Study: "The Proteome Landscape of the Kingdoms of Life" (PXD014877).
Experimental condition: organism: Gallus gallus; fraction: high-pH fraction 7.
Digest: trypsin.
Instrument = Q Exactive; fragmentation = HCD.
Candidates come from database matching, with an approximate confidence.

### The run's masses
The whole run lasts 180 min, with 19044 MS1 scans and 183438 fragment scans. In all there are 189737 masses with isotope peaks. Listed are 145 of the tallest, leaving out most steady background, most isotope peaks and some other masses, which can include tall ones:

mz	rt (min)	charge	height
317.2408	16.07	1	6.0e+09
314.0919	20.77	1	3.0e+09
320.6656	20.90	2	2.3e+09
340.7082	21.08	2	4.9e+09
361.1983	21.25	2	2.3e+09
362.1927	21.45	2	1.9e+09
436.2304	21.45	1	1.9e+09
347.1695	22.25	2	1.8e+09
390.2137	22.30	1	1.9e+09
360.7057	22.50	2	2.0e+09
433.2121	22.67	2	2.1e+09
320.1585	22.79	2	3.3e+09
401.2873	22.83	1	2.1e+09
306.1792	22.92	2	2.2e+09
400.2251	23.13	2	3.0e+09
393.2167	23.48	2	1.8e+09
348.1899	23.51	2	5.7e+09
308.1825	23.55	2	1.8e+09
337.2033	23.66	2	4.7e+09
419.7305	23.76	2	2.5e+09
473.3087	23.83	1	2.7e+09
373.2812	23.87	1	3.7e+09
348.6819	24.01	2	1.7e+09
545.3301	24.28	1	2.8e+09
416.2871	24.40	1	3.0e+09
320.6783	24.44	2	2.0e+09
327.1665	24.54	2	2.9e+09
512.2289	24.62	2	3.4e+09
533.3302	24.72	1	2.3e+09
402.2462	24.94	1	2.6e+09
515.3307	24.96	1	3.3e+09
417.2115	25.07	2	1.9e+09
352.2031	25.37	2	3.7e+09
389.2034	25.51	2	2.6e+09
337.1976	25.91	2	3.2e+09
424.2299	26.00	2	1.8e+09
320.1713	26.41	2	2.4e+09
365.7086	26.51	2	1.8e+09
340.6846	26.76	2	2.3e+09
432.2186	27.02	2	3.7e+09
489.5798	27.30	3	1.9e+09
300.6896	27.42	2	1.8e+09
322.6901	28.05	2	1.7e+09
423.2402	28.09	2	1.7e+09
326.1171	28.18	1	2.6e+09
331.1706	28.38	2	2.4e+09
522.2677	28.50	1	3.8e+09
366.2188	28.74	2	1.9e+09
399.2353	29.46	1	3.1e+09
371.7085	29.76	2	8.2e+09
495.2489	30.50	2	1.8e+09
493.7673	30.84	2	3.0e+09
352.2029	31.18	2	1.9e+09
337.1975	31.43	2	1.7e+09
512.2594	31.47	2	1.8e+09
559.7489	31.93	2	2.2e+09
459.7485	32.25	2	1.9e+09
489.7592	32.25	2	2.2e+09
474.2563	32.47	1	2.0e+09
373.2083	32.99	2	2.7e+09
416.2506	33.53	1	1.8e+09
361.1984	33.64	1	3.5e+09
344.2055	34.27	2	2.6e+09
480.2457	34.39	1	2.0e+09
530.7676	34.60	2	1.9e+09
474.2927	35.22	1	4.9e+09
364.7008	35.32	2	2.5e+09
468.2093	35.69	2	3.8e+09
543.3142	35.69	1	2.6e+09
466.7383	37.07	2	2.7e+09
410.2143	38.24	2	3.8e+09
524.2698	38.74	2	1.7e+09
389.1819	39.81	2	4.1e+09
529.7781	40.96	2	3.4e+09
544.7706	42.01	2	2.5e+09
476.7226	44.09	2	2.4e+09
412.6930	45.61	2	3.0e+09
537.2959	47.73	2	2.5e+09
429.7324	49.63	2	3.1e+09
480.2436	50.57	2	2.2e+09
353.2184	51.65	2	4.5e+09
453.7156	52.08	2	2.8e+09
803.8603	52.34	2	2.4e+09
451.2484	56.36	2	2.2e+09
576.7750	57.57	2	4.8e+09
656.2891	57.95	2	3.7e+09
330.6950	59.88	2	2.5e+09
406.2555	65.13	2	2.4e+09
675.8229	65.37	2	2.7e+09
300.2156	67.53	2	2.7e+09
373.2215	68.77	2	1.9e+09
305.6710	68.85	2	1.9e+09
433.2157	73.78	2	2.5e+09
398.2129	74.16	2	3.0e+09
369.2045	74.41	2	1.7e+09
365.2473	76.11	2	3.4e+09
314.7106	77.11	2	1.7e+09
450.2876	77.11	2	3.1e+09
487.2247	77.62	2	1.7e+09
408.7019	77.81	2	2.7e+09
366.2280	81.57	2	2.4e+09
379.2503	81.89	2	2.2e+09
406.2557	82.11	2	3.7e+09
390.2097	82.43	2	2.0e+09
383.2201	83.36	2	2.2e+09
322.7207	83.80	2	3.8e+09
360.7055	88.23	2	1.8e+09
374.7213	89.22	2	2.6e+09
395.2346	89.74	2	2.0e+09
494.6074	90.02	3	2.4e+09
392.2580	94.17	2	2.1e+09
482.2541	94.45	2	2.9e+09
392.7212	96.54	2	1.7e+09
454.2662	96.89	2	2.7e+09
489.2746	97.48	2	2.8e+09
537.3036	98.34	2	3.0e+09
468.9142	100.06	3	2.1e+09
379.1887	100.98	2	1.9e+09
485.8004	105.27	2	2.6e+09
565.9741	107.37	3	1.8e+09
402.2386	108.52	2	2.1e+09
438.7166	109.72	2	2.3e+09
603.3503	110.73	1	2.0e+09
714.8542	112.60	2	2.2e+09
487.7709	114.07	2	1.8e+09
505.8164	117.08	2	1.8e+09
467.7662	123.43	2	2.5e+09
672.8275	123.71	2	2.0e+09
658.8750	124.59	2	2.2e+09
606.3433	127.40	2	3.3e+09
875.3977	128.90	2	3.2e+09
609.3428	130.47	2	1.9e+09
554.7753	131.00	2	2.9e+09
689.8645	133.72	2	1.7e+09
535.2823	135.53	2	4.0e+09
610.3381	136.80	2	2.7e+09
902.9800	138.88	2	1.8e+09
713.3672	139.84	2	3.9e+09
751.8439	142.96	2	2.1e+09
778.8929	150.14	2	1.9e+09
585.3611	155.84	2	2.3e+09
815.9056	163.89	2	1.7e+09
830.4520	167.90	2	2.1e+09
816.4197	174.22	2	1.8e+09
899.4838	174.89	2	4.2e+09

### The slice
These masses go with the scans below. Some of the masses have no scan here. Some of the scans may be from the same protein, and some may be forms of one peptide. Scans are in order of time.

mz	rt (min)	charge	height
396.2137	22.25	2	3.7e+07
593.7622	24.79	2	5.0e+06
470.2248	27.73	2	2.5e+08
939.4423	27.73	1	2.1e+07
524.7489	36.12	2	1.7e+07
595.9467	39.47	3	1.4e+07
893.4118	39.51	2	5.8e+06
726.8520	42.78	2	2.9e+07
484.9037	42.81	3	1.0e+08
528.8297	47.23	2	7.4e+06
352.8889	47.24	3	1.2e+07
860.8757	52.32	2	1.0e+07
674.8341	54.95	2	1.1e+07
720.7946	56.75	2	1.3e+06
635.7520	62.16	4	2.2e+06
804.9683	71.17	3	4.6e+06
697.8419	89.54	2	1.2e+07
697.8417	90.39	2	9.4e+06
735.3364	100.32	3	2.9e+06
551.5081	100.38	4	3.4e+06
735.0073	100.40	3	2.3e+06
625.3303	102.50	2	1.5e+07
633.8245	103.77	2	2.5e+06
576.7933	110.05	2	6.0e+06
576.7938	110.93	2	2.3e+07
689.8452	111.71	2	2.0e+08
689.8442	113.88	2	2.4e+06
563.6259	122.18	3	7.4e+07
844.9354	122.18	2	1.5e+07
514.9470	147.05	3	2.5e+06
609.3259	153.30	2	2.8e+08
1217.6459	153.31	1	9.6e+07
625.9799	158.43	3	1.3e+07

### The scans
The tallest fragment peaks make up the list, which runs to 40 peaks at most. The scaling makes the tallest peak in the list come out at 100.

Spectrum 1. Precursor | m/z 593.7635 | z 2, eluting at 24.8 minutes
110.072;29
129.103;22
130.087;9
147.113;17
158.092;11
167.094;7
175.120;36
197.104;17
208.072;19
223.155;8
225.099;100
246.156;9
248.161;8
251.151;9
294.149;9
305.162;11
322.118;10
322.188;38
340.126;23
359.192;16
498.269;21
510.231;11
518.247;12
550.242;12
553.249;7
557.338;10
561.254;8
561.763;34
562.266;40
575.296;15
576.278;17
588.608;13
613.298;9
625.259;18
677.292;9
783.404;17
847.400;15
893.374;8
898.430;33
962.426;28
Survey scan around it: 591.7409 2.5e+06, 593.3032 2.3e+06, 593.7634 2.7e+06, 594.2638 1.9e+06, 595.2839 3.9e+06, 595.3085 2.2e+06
Peaks accounted for: H immonium 110.07; y1-H2O 129.10; y1-NH3 130.09; y1 147.11; a2 197.10; b2 225.10; y2 294.15; b3-H2O 322.12; b3 340.13; y5-CH4SO 498.27; b5 510.23; y10-CH4SO++ 518.25; y10++ 550.24; p-CH4SO++ 561.76; y5 562.27; y6-CH4SO 613.30; b6 625.26; y6 677.29; y8-CH4SO 783.40; y8 847.40; b9 893.37; y9-CH4SO 898.43; y9 962.43
Rank 1: SHDGLDGPNM[Oxidation]K
Match confidence: 0.99

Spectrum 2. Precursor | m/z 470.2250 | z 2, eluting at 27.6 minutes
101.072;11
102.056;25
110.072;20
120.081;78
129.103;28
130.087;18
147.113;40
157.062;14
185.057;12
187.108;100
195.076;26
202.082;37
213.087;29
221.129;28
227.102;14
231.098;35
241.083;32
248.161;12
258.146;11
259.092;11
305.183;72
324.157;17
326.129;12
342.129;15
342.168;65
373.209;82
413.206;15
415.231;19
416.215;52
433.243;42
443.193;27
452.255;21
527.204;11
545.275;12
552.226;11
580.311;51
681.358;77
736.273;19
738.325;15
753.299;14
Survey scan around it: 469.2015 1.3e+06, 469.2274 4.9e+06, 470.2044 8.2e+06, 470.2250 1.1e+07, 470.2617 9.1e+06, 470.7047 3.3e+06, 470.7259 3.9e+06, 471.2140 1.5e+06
Peaks accounted for: Q immonium 101.07; a1 102.06; F immonium 120.08; y1-H2O 129.10; y1-NH3 130.09; y1 147.11; a2 231.10; b2-H2O 241.08; y2 248.16; b2 259.09; y3 305.18; b3-H2O 342.13; y4-H2O 415.23; y4-NH3 416.22; y4 433.24; y5 580.31; y6 681.36
Rank 1: EETFQGTK
Match confidence: 0.99

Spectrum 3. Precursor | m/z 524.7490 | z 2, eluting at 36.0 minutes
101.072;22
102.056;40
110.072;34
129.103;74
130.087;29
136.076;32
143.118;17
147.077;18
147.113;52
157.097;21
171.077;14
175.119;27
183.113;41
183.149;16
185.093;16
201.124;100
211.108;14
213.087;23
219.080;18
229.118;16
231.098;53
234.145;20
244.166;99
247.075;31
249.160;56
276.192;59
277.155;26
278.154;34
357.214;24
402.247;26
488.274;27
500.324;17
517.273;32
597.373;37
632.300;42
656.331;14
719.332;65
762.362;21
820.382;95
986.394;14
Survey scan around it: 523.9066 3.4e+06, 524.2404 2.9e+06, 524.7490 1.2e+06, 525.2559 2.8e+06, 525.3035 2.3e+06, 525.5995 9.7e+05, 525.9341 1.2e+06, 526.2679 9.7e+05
Peaks accounted for: a1 102.06; y1 175.12; a2 201.12; b2-H2O 211.11; b2 229.12; y3 402.25; y4 517.27; y5 632.30; y6 719.33; y7 820.38
Rank 1: EVTSDDLNR
Match confidence: 0.98

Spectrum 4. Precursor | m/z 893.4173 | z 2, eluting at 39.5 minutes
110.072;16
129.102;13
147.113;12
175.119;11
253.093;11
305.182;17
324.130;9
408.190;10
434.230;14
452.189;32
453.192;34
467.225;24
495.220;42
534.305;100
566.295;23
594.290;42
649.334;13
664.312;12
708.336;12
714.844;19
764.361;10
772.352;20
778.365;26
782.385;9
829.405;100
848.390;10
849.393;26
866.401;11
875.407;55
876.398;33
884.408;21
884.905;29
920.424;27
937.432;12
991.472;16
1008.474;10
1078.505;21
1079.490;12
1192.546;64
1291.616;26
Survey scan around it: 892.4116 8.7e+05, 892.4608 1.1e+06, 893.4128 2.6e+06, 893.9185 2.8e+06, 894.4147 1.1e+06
Peaks accounted for: H immonium 110.07; y1-H2O 129.10; y1 147.11; int DH 253.09; y3 305.18; y4 434.23; a4 467.23; b4 495.22; a5 566.30; b5 594.29; y6 664.31; b6 708.34; y14++ 714.84; y15++ 772.35; y7 778.37; b8-H2O 848.39; y8 849.39; b8 866.40; p-H2O++ 884.41; p-NH3++ 884.91; y9 920.42; b9 937.43; y10 991.47; b10 1008.47; y11 1078.51; y12 1192.55; y13 1291.62
Rank 1: IEDHVNSAAANTEEGTK
Match confidence: 0.99

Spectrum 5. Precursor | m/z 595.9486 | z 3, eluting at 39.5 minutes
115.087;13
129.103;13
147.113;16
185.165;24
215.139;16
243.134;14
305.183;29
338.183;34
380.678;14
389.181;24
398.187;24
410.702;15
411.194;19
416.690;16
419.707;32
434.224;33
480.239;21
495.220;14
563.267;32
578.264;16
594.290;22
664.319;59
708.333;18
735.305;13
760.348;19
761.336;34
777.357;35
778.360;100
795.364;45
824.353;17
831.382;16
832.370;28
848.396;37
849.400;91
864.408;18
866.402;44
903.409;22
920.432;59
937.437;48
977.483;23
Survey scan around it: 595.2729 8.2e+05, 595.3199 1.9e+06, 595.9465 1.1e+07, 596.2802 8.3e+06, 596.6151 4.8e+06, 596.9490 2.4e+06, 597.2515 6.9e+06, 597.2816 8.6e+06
The same neutral mass as scan 4, in a different charge state and at about the same time. Shared peaks include scan 4's b9, y1, y3, y4, y6, y7, y8 and y9.
Peaks accounted for: y1-H2O 129.10; y1 147.11; a2 215.14; b2 243.13; y3 305.18; y7-H2O++ 380.68; b7-H2O++ 389.18; b7++ 398.19; y8-NH3++ 416.69; y4 434.22; b4 495.22; y5 563.27; b5 594.29; y6 664.32; b6 708.33; y7-H2O 760.35; y7-NH3 761.34; b7-H2O 777.36; y7 778.36; b7 795.36; y8-H2O 831.38; y8-NH3 832.37; b8-H2O 848.40; y8 849.40; b8 866.40; y9-NH3 903.41; y9 920.43; b9 937.44
Rank 1: IEDHVNSAAANTEEGTK
Match confidence: 0.99

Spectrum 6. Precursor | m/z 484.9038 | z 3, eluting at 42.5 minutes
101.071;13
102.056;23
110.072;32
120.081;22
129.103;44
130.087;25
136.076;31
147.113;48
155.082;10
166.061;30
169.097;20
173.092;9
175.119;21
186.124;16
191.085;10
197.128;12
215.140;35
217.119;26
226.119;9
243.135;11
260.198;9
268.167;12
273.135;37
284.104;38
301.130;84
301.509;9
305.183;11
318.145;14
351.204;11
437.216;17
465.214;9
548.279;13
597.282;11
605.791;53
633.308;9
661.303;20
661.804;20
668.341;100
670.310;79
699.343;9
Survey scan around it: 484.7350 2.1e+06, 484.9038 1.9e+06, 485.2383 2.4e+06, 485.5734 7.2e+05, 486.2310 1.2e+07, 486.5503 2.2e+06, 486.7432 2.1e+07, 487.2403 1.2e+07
Peaks accounted for: Q immonium 101.07; E immonium 102.06; F immonium 120.08; y1-H2O 129.10; y1-NH3 130.09; y1 147.11; a2 215.14; b2 243.14; y3 305.18; y9++ 548.28; y10-NH3++ 597.28; y10++ 605.79; y11-H2O++ 661.30; y11-NH3++ 661.80; y11++ 670.31
Rank 1: LEDREETFQGTK
Match confidence: 0.90

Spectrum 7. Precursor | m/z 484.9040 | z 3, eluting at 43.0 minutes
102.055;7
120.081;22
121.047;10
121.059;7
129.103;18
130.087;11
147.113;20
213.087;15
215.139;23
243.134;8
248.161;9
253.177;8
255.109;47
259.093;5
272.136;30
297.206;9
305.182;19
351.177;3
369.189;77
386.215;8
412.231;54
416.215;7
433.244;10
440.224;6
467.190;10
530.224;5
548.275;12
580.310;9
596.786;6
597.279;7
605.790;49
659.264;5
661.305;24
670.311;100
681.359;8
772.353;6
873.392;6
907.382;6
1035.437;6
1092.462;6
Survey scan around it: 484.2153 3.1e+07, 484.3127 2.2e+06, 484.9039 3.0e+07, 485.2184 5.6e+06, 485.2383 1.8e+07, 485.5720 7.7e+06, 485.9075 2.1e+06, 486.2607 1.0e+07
Same precursor as scan 6. The peaks in common include that scan's b2, y1, y3, y9++, y10++ and y11++.
Peaks accounted for: E immonium 102.06; F immonium 120.08; y1-H2O 129.10; y1-NH3 130.09; y1 147.11; a2 215.14; b2 243.13; y2 248.16; int EE 259.09; int DR 272.14; y3 305.18; y4-NH3 416.22; y4 433.24; int EDRE 530.22; y9++ 548.28; y5 580.31; y10-H2O++ 596.79; y10-NH3++ 597.28; y10++ 605.79; y11-H2O++ 661.31; y11++ 670.31; y6 681.36; b6 772.35; b7 873.39
Rank 1: LEDREETFQGTK
Match confidence: 0.99

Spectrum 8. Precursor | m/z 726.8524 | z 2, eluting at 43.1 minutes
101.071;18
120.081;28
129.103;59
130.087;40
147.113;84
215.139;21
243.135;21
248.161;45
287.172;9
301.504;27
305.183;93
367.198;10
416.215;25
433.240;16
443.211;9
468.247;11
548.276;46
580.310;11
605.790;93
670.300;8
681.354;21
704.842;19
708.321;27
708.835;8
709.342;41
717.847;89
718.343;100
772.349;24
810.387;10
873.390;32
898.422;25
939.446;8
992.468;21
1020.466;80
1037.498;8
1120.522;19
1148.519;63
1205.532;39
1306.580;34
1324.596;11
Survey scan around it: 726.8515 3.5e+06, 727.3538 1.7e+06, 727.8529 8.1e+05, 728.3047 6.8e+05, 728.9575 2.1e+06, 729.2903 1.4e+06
Same neutral mass as scan 7, in a different charge state and at about the same time. The peaks in common include that scan's y1, y2, y3, y4, y5, y6, y9++ and y10++.
Peaks accounted for: Q immonium 101.07; F immonium 120.08; y1-H2O 129.10; y1-NH3 130.09; y1 147.11; a2 215.14; b2 243.14; y2 248.16; y3-H2O 287.17; y3 305.18; y4-NH3 416.22; y4 433.24; y9++ 548.28; y5 580.31; y10++ 605.79; y6 681.35; p-H2O++ 717.85; p-NH3++ 718.34; b6 772.35; b7 873.39; y8 939.45; a8 992.47; b8 1020.47; a9 1120.52; b9 1148.52; b10 1205.53; b11 1306.58
Rank 1: LEDREETFQGTK
Match confidence: 0.99

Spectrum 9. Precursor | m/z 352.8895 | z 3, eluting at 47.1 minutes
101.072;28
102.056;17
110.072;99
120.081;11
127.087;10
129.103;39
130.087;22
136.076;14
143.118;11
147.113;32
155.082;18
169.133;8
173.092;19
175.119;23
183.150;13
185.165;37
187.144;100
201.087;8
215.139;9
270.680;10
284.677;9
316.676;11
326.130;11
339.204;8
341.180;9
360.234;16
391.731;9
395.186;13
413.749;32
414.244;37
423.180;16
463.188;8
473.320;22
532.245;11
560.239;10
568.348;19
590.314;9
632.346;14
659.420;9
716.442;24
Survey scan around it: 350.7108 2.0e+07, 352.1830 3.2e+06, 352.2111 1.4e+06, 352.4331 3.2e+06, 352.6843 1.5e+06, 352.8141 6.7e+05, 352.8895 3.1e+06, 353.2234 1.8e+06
Peaks accounted for: Q immonium 101.07; y1 175.12; a2 185.17; y2 360.23; y7-H2O++ 413.75; y7-NH3++ 414.24; y3 473.32; y5 659.42; y6 716.44
Rank 1: LVQGSVLK[Carbamidomethyl]R
Match confidence: 0.90

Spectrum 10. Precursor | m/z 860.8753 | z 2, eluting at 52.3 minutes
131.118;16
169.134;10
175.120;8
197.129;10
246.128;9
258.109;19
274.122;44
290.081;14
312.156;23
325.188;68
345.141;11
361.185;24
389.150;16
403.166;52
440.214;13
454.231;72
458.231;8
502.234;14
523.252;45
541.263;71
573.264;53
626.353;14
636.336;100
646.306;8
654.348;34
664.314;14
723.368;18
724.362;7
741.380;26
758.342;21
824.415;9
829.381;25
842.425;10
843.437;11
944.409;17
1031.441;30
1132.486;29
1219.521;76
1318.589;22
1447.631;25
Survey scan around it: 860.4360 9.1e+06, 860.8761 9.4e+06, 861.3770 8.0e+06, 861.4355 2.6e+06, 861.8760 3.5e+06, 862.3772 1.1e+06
Peaks accounted for: y1 175.12; a2 246.13; b2 274.12; int C[Carbamidomethyl]E 290.08; y3 361.19; int C[Carbamidomethyl]EV 389.15; b3 403.17; b4 502.23; y5 573.26; y7 758.34; y8 829.38; y9 944.41; y10 1031.44; y11 1132.49; y12 1219.52; y13 1318.59; y14 1447.63
Rank 1: LC[Carbamidomethyl]EVSTSDAGQPDGER
Match confidence: 0.99

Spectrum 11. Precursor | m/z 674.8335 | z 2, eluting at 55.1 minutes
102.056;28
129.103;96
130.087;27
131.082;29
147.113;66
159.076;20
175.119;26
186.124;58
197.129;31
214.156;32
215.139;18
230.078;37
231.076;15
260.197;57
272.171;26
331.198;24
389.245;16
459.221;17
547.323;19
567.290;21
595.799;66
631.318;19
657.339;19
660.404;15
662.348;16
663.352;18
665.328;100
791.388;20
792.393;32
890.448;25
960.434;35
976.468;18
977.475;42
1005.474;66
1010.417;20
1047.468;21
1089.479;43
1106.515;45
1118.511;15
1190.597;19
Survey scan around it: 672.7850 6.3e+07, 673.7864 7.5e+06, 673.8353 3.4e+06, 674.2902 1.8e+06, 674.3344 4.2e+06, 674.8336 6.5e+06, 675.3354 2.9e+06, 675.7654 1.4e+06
Peaks accounted for: E immonium 102.06; y1 175.12; a2 214.16; y5 547.32; y6 662.35; y6 M+1 663.35; y7 791.39; y7 M+1 792.39; y9 976.47; y9 M+1 977.48
Rank 1: QLEGQEDASLTR selected as M+2
Match confidence: 0.95

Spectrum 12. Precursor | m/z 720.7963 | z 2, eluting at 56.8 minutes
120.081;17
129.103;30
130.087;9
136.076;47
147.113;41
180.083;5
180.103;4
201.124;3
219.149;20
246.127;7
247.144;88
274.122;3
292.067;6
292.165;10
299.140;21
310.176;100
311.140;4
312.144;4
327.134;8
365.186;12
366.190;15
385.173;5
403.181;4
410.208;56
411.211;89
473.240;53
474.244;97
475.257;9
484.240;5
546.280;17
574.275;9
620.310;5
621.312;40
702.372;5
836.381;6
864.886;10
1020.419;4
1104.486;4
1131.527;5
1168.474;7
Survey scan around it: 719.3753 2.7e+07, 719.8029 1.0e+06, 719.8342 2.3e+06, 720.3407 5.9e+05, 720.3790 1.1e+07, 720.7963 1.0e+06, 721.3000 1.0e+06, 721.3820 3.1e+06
Peaks accounted for: F immonium 120.08; y1-H2O 129.10; y1-NH3 130.09; y1 147.11; b3-H2O 274.12; y10 1020.42
Rank 1: FGSEDDDLGADDGK
Match confidence: 0.35

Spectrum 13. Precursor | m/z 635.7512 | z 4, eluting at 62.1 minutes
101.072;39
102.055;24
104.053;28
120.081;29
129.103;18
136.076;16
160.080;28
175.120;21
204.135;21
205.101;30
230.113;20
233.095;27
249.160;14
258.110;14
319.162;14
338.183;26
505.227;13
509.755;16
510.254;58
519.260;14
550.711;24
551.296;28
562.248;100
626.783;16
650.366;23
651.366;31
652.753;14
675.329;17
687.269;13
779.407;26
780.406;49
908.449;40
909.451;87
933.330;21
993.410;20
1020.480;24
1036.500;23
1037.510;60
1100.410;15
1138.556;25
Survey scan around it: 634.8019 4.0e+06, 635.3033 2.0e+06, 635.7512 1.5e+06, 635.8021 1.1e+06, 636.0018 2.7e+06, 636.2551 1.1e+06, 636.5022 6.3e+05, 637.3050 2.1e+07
Peaks accounted for: E immonium 102.06; F immonium 120.08; y1-H2O 129.10; y2 204.14; y3 319.16; y5 505.23; b10++ 550.71; y6 562.25; b12++ 652.75; y7 675.33; b13-H2O++ 687.27; b17++ 933.33; b10 1100.41
Rank 1: KDDSHSADEDFGSEDDDLGADDGK
Match confidence: 0.90
Likely co-fragmented peptide: MTQEEVNVYR (2+), giving y1 175.12; b2 233.10; y2 338.18; y4 551.30; y5 650.37; y6 779.41; y7 908.45; y8 1036.50

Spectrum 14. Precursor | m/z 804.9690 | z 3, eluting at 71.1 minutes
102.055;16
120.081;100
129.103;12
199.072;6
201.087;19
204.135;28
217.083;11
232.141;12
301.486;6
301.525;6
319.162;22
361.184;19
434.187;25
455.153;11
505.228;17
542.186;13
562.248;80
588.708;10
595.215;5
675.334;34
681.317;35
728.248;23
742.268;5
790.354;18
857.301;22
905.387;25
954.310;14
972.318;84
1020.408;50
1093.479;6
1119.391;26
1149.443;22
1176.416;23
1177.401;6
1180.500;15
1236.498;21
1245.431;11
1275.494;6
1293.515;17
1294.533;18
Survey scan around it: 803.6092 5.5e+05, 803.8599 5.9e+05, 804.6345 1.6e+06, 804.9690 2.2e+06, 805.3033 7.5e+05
Peaks accounted for: E immonium 102.06; F immonium 120.08; y1-H2O 129.10; int SE-H2O 199.07; y2 204.14; int SE 217.08; y3 319.16; y4 434.19; b4 455.15; y5 505.23; b5 542.19; y6 562.25; b11++ 588.71; b6-H2O 595.22; y7 675.33; b7 728.25; y8 790.35; b8 857.30; y9 905.39; b9-H2O 954.31; b9 972.32; y10 1020.41; b10 1119.39; y11 1149.44; b11 1176.42; y12 1236.50; b12-H2O 1245.43; y13-H2O 1275.49; y13 1293.52
Rank 1: DDSHSADEDFGSEDDDLGADDGK selected as M+1
Match confidence: 0.99

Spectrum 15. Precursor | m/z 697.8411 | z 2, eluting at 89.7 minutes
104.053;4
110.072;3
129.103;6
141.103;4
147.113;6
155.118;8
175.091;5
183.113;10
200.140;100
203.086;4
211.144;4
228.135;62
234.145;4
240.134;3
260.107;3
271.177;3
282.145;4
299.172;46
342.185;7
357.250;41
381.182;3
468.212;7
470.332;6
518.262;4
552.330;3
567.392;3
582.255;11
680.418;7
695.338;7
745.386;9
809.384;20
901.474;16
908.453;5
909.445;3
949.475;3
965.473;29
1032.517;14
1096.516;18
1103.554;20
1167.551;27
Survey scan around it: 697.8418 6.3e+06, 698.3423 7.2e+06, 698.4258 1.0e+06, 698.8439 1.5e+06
Peaks accounted for: M immonium 104.05; y1-H2O 129.10; y1 147.11; int AM-CO 175.09; a2 200.14; int AM 203.09; b2 228.14; y2 234.15; int AMG 260.11; a3 271.18; b3-NH3 282.15; b3 299.17; y3 381.18; y4 468.21; y5 582.26; y6 695.34; y7-CH4SO 745.39; y7 809.38; y9-CH4SO 901.47; y8 908.45; y9 965.47; y10-CH4SO 1032.52; y10 1096.52; y11-CH4SO 1103.55; y11 1167.55
Rank 1: NIAMGVNLNSM[Oxidation]SK
Match confidence: 0.99

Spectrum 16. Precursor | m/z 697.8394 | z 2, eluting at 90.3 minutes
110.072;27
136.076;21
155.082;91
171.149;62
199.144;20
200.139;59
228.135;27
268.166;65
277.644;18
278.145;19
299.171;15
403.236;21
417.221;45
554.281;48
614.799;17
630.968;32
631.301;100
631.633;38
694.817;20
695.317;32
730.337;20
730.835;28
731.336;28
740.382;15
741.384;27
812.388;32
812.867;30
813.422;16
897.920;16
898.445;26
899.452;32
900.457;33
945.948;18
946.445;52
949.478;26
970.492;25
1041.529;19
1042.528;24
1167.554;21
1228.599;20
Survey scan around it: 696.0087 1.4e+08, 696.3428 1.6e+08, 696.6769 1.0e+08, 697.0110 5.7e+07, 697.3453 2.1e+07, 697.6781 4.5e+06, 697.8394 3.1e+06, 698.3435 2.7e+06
The same precursor as scan 15. A modification may sit on another residue here, which would move the fragments between the two sites. The peaks in common include that scan's b2, b3 and y11.
Peaks accounted for: a2 200.14; b2 228.14; b3 299.17; b8-NH3 812.39; y9 949.48; y11 1167.55
Rank 1: NIAM[Oxidation]GVNLNSMSK
Match confidence: 0.90

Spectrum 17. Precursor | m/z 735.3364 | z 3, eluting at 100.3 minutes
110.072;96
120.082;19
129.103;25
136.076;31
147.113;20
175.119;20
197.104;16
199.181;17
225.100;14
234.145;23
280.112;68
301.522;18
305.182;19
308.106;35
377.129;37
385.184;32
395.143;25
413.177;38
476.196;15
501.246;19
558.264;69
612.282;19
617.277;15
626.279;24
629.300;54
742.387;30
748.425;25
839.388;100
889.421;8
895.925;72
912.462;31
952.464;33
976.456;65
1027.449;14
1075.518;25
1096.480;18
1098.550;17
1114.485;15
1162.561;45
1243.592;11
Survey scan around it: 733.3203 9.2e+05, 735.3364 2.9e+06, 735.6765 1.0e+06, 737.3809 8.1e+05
Peaks accounted for: H immonium 110.07; F immonium 120.08; y1-H2O 129.10; y1 147.11; y2 234.15; y3 305.18; a4 385.18; b4 413.18; b12++ 626.28; y8 839.39; y17++ 895.93; y9 952.46; b10 1027.45; b11-H2O 1096.48; b11 1114.49
Rank 1: TSSHPGESLMSHIGFSQDASK selected as M+1
Match confidence: 0.90

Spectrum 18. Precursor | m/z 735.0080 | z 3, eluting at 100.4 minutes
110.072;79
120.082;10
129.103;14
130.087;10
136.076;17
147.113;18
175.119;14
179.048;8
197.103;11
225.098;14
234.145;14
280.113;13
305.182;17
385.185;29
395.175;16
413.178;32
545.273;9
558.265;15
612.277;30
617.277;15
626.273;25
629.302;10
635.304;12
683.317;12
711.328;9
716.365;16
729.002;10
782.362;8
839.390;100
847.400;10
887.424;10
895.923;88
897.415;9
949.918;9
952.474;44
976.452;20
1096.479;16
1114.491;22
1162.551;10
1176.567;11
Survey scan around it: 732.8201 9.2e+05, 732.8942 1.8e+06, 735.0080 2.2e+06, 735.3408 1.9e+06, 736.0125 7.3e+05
Peaks accounted for: H immonium 110.07; F immonium 120.08; y1-H2O 129.10; y1-NH3 130.09; y1 147.11; int SH-CO 197.10; int SH 225.10; y2 234.15; y3 305.18; a4 385.19; b4 413.18; y10++ 545.27; b12++ 626.27; y6 635.30; b14++ 711.33; p-H2O+++ 729.00; y7 782.36; y8 839.39; y16++ 847.40; y17++ 895.92; b18++ 949.92; y9 952.47; b11-H2O 1096.48; b11 1114.49; y11 1176.57
Rank 1: TSSHPGESLMSHIGFSQDASK
Match confidence: 0.99

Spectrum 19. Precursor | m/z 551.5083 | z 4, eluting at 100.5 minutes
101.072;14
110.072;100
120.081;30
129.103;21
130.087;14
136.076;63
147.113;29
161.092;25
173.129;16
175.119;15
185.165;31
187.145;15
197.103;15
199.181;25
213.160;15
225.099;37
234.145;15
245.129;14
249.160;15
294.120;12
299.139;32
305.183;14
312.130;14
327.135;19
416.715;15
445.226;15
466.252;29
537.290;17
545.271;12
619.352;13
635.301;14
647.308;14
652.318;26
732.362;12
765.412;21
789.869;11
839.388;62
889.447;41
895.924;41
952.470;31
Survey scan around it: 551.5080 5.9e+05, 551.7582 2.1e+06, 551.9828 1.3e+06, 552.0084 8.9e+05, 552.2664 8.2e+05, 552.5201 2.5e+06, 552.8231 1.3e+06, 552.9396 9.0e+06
The same neutral mass as scan 18, at another charge and at about the same time. Shared peaks include that scan's y1, y2, y3, y6, y8, y9, y10++ and y17++.
Peaks accounted for: Q immonium 101.07; H immonium 110.07; F immonium 120.08; y1-H2O 129.10; y1-NH3 130.09; y1 147.11; a2 161.09; y2 234.15; int SSH-H2O 294.12; y3 305.18; int SSH 312.13; y10++ 545.27; y6 635.30; y8 839.39; y17++ 895.92; y9 952.47
Rank 1: TSSHPGESLMSHIGFSQDASK
Match confidence: 0.90

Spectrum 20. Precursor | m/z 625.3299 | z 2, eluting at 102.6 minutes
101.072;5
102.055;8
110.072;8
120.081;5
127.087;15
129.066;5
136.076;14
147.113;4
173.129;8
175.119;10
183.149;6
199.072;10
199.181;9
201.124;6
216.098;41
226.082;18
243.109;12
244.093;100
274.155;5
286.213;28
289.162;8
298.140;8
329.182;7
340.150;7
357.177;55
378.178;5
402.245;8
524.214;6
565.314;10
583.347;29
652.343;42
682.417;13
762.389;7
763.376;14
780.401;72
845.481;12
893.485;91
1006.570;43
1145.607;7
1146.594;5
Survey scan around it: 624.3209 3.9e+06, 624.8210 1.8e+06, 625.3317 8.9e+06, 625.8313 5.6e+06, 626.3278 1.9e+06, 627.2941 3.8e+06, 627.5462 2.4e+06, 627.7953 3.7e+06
Peaks accounted for: Q immonium 101.07; E immonium 102.06; Y immonium 136.08; y1 175.12; a2 216.10; b2-H2O 226.08; b2 244.09; y2 289.16; a3 329.18; b3-NH3 340.15; b3 357.18; y3 402.25; y4 565.31; y5 652.34; y6-H2O 762.39; y6-NH3 763.38; y6 780.40; y7 893.49; y8 1006.57
Rank 1: NEIIQSYLNR
Match confidence: 0.99

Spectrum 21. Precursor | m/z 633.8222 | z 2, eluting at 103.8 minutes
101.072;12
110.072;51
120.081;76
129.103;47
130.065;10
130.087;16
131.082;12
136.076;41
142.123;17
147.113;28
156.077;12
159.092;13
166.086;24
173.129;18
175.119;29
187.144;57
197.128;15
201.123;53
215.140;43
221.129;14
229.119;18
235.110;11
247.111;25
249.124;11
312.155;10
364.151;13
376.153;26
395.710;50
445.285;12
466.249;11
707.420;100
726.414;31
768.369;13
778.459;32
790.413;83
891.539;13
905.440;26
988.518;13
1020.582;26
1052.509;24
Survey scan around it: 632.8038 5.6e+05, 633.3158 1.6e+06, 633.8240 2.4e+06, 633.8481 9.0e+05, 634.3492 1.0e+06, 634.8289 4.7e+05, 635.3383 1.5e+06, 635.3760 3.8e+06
Peaks accounted for: Q immonium 101.07; F immonium 120.08; y1-H2O 129.10; y1-NH3 130.09; y1 147.11; a2 187.14; b2-H2O 197.13; b2 215.14; int TFD 364.15; y7++ 395.71; y7-CH4SO 726.41; y7 790.41; y8 905.44; y9 1052.51
Rank 1: LTFDPM[Oxidation]TGQIK
Match confidence: 0.99

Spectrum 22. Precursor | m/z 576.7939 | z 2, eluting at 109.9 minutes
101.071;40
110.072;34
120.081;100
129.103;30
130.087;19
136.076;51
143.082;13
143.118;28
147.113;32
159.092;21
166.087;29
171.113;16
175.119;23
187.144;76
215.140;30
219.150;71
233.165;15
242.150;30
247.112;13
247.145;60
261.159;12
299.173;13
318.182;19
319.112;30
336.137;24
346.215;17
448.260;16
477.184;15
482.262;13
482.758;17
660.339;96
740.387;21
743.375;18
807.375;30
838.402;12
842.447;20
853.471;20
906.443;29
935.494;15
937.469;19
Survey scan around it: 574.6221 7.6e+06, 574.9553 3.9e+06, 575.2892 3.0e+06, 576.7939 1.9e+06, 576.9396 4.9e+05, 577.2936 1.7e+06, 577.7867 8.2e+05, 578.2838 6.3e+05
Peaks accounted for: F immonium 120.08; y1-H2O 129.10; y1-NH3 130.09; y1 147.11; a2 219.15; b2 247.15; b3 346.22; y4 448.26; y6 660.34; y7-CH4SO 743.38; y7 807.38; y8-CH4SO 842.45; y8 906.44
Rank 1: VFVM[Oxidation]PN[Deamidated]GMLK
Match confidence: 0.98

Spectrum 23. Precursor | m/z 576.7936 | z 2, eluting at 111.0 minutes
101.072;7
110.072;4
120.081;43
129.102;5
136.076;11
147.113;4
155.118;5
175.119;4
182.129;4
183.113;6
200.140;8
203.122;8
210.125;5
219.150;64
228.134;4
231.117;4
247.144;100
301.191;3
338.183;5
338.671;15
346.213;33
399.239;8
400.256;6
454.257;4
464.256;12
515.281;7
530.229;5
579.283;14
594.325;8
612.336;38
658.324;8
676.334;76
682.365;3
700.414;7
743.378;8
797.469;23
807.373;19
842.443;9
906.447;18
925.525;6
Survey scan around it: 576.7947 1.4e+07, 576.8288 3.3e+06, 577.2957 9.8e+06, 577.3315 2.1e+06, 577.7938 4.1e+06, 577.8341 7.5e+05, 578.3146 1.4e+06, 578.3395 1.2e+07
Same precursor as scan 22. A modification may sit on another residue here, which would move the fragments between the two sites. Shared peaks include scan 22's b2, b3, y1, y7 and y8.
Peaks accounted for: F immonium 120.08; y1-H2O 129.10; y1 147.11; int VM-CO 203.12; a2 219.15; int VM 231.12; b2 247.14; y6++ 338.67; b3 346.21; y4-CH4SO 400.26; y4 464.26; y5-CH4SO 515.28; int PN[Deamidated]GM[Oxidation]L 530.23; y5 579.28; y6-CH4SO 612.34; y6 676.33; y7-CH4SO 743.38; y7 807.37; y8-CH4SO 842.44; y8 906.45
Rank 1: VFVMPN[Deamidated]GM[Oxidation]LK
Match confidence: 0.99

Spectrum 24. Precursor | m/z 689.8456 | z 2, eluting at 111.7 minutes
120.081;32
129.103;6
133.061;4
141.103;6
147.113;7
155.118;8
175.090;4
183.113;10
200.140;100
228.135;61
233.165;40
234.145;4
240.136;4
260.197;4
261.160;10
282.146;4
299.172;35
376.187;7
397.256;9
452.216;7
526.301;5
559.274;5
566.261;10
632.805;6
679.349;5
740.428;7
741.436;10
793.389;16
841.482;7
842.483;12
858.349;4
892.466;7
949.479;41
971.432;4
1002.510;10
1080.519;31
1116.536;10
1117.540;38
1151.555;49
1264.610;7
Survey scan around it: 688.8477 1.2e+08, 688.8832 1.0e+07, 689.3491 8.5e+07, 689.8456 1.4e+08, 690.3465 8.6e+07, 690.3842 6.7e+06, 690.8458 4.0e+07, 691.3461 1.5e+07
Compared with scan 16, the neutral mass is about 15.99 Da lighter. The peaks in common include that scan's b2, b3 and y9. Shifted by that mass: scan 16's y11 to 1151.56.
Peaks accounted for: y1-H2O 129.10; y1 147.11; a2 200.14; b2 228.14; y2 234.15; b3-NH3 282.15; b3 299.17; y4 452.22; y5 566.26; y6 679.35; y7 793.39; y9 949.48; y10 1080.52; y11 1151.56
Rank 1: NIAMGVNLNSMSK
Match confidence: 0.99
Likely co-fragmented peptide: LFDC[Carbamidomethyl]TTLEHLK (2+), giving y2 260.20; b2 261.16; b3 376.19; y3 397.26; y4 526.30; y6 740.43; y7 841.48; y9 1116.54

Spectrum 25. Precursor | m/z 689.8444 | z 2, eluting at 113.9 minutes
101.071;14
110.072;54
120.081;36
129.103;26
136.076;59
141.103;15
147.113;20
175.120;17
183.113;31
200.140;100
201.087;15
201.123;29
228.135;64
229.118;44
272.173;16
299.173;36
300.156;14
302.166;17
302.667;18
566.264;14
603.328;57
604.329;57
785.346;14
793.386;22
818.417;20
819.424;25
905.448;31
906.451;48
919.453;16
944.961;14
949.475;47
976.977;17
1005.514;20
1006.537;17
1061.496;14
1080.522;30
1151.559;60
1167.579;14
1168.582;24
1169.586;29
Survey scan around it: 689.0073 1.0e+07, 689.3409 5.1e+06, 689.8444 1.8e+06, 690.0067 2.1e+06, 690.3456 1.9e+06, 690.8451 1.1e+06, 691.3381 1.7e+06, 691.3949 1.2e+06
Same precursor as scan 24, but 2 min later. Recurring here: scan 24's b2, b3, y1, y5, y7, y9, y10 and y11.
Peaks accounted for: y1-H2O 129.10; y1 147.11; a2 200.14; b2 228.14; b3 299.17; y5 566.26; y7 793.39; y9 949.48; y10 1080.52; y11 1151.56
Rank 1: NIAMGVNLNSMSK
Match confidence: 0.99
Likely co-fragmented peptide: LDAAM[Oxidation]AGHIYVSGSAPSFPR (3+), giving y1 175.12; b2 229.12; y2 272.17; b3 300.16; y5 603.33; y8 818.42; y9 905.45; y11 1167.58

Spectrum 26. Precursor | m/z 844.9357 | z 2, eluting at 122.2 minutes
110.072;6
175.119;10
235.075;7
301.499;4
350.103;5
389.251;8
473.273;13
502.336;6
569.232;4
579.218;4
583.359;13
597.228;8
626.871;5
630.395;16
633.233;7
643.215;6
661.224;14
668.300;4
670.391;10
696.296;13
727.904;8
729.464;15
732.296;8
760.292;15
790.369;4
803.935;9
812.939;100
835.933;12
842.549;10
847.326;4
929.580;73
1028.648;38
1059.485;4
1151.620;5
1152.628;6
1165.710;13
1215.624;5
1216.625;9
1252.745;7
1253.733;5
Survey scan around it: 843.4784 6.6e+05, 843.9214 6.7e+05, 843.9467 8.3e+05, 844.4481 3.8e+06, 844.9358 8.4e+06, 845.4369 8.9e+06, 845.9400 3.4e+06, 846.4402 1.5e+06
Peaks accounted for: H immonium 110.07; y1 175.12; b2 235.08; b3 350.10; y3 389.25; y4 502.34; y10++ 583.36; b6-CH4SO 597.23; y11++ 626.87; y5 630.40; a6 633.23; b6-H2O 643.22; b6 661.22; y12++ 670.39; b7-CH4SO 696.30; y13++ 727.90; y6 729.46; a7 732.30; b7 760.29; p-CH4SO++ 812.94; p-H2O++ 835.93; y7 842.55; b8 847.33; y8 929.58; y9 1028.65; b10 1059.49; y10 1165.71; y11 1252.75
Rank 1: SM[Oxidation]DSSHVSLVQLTLR
Match confidence: 0.99

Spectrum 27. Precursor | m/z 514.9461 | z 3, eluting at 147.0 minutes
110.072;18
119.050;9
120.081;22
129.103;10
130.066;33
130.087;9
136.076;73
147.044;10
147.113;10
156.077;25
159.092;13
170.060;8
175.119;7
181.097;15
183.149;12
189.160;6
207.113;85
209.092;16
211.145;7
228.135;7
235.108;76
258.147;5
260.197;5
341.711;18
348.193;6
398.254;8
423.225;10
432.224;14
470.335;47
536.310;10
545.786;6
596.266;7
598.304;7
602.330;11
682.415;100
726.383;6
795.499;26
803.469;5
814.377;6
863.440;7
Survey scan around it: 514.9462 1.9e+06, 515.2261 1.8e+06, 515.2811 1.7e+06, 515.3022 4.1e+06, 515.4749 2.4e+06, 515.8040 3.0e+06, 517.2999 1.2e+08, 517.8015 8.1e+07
Peaks accounted for: H immonium 110.07; y1 156.08; b2-H2O 209.09; y7++ 432.22; y9++ 545.79; y10++ 602.33; y6 726.38; y7 863.44
Rank 1: EPILNIHDLTQIH
Match confidence: 0.85

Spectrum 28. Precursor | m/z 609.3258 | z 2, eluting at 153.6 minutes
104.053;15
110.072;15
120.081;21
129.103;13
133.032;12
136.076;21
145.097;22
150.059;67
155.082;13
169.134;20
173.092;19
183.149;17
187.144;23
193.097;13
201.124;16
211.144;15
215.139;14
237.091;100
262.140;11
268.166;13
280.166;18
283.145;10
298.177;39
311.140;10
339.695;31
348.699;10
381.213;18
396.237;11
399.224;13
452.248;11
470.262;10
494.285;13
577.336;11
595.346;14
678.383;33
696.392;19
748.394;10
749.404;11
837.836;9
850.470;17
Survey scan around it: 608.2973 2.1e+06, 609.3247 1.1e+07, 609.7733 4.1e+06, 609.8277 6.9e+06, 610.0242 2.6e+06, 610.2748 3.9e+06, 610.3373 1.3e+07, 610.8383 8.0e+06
Peaks accounted for: M immonium 104.05; a2 145.10; y1 150.06; b2-H2O 155.08; b2 173.09; y2 237.09; int PLS-H2O 280.17; int PLS 298.18; int TPLS 399.22; b5-H2O 452.25; b5 470.26; int PLSPTV 595.35; y7 748.39; b9-H2O 850.47
Rank 1: ATPLSPTVTLSM
Match confidence: 0.85

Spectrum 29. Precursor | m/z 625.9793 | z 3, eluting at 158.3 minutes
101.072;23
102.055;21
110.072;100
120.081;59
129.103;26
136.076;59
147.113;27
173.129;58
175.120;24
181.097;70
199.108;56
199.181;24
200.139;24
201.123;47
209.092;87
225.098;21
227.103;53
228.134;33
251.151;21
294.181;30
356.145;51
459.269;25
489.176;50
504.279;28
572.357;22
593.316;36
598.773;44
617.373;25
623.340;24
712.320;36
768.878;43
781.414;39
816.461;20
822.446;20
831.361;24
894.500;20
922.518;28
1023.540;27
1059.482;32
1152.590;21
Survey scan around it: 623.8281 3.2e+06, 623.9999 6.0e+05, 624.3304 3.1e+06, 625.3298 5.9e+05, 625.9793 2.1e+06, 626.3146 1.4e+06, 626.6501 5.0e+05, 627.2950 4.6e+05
Relative to scan 27, this peptide measures about 333.10 Da heavier. Moved by the same mass, divided by the ion's charge: that scan's y1 to 489.18 (y4 here), y6 to 1059.48 (y9 here), y7++ to 598.77 (y10++ here), y10++ to 768.88 (y13++ here).
Peaks accounted for: Q immonium 101.07; a1 102.06; H immonium 110.07; a2 199.11; b2-H2O 209.09; b2 227.10; y4 489.18; y10++ 598.77; y13++ 768.88; y7 831.36; y9 1059.48
Rank 1: EPILNIHDLTQIHSDM
Match confidence: 0.90

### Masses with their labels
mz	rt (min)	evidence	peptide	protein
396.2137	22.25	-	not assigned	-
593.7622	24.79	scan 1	SHDGLDGPNM[Oxidation]K	PSME3
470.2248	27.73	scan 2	EETFQGTK	PSME3
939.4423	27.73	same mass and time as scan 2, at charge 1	EETFQGTK	PSME3
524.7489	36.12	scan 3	EVTSDDLNR	MED26
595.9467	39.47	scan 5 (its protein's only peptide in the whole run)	IEDHVNSAAANTEEGTK	Syntaxin-17 (Q5ZKI5) (rests on one peptide)
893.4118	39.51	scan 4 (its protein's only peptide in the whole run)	IEDHVNSAAANTEEGTK	Syntaxin-17 (Q5ZKI5) (rests on one peptide)
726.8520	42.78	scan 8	LEDREETFQGTK	PSME3
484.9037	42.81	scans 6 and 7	LEDREETFQGTK	PSME3
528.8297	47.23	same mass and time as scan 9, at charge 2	LVQGSVLK[Carbamidomethyl]R	PCNA
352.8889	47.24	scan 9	LVQGSVLK[Carbamidomethyl]R	PCNA
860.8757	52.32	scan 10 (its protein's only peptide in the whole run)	LC[Carbamidomethyl]EVSTSDAGQPDGER	TICAM1 (rests on one peptide)
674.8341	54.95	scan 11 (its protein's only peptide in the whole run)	QLEGQEDASLTR selected as M+2	Syntaxin-17 (Q5ZKI5) (rests on one peptide)
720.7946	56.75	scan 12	FGSEDDDLGADDGK (only a guess)	NUCKS1, if the peptide is right
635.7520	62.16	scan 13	KDDSHSADEDFGSEDDDLGADDGK	NUCKS1
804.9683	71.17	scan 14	DDSHSADEDFGSEDDDLGADDGK selected as M+1	NUCKS1
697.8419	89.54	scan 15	NIAMGVNLNSM[Oxidation]SK	PCNA
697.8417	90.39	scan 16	NIAM[Oxidation]GVNLNSMSK	PCNA
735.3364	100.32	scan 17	TSSHPGESLMSHIGFSQDASK selected as M+1	MED26
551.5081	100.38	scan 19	TSSHPGESLMSHIGFSQDASK	MED26
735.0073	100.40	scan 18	TSSHPGESLMSHIGFSQDASK	MED26
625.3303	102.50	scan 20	NEIIQSYLNR	MED26
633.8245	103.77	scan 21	LTFDPM[Oxidation]TGQIK	MED26
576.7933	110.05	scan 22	VFVM[Oxidation]PN[Deamidated]GMLK	PSME3
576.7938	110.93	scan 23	VFVMPN[Deamidated]GM[Oxidation]LK	PSME3
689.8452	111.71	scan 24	NIAMGVNLNSMSK	PCNA
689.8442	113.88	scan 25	NIAMGVNLNSMSK	PCNA
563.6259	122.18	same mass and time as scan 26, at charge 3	SM[Oxidation]DSSHVSLVQLTLR	PCNA
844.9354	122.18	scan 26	SM[Oxidation]DSSHVSLVQLTLR	PCNA
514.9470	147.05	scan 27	EPILNIHDLTQIH	PSME3
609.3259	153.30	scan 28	ATPLSPTVTLSM	PCNA
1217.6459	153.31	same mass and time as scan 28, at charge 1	ATPLSPTVTLSM	PCNA
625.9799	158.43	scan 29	EPILNIHDLTQIHSDM	PSME3

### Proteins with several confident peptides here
- Scans 1, 2, 6, 7, 8, 22, 23, 27 and 29: 6 peptides of Proteasome activator complex subunit 3 (PSME3, Q5F3J5). These scans cover residues 47-62, 75-85 and 89-110 of its 254 residues.
- Scans 3, 17, 18, 19, 20 and 21: 4 peptides of Mediator of RNA polymerase II transcription subunit 26 (MED26, A0A8V1AK99). These scans cover residues 453-473, 519-529, 576-585 and 639-647 of its 693 residues.
- Scans 4, 5 and 11: 2 peptides of Syntaxin-17 (RCJMB04_10i19, Q5ZKI5). These scans cover residues 119-130 and 203-219 of its 302 residues.
- Scans 9, 15, 16, 24, 25, 26 and 28: 4 peptides of Proliferating cell nuclear antigen (PCNA, Q9DEA3). These scans cover residues 6-14, 39-53, 65-77 and 218-229 of its 262 residues.
- Scans 13 and 14: 2 peptides of Nuclear casein kinase and cyclin dependent kinase substrate 1 (NUCKS1, A0A8V1A6V5). These scans cover residues 111-134 of its 333 residues. Scan 12 may belong here too.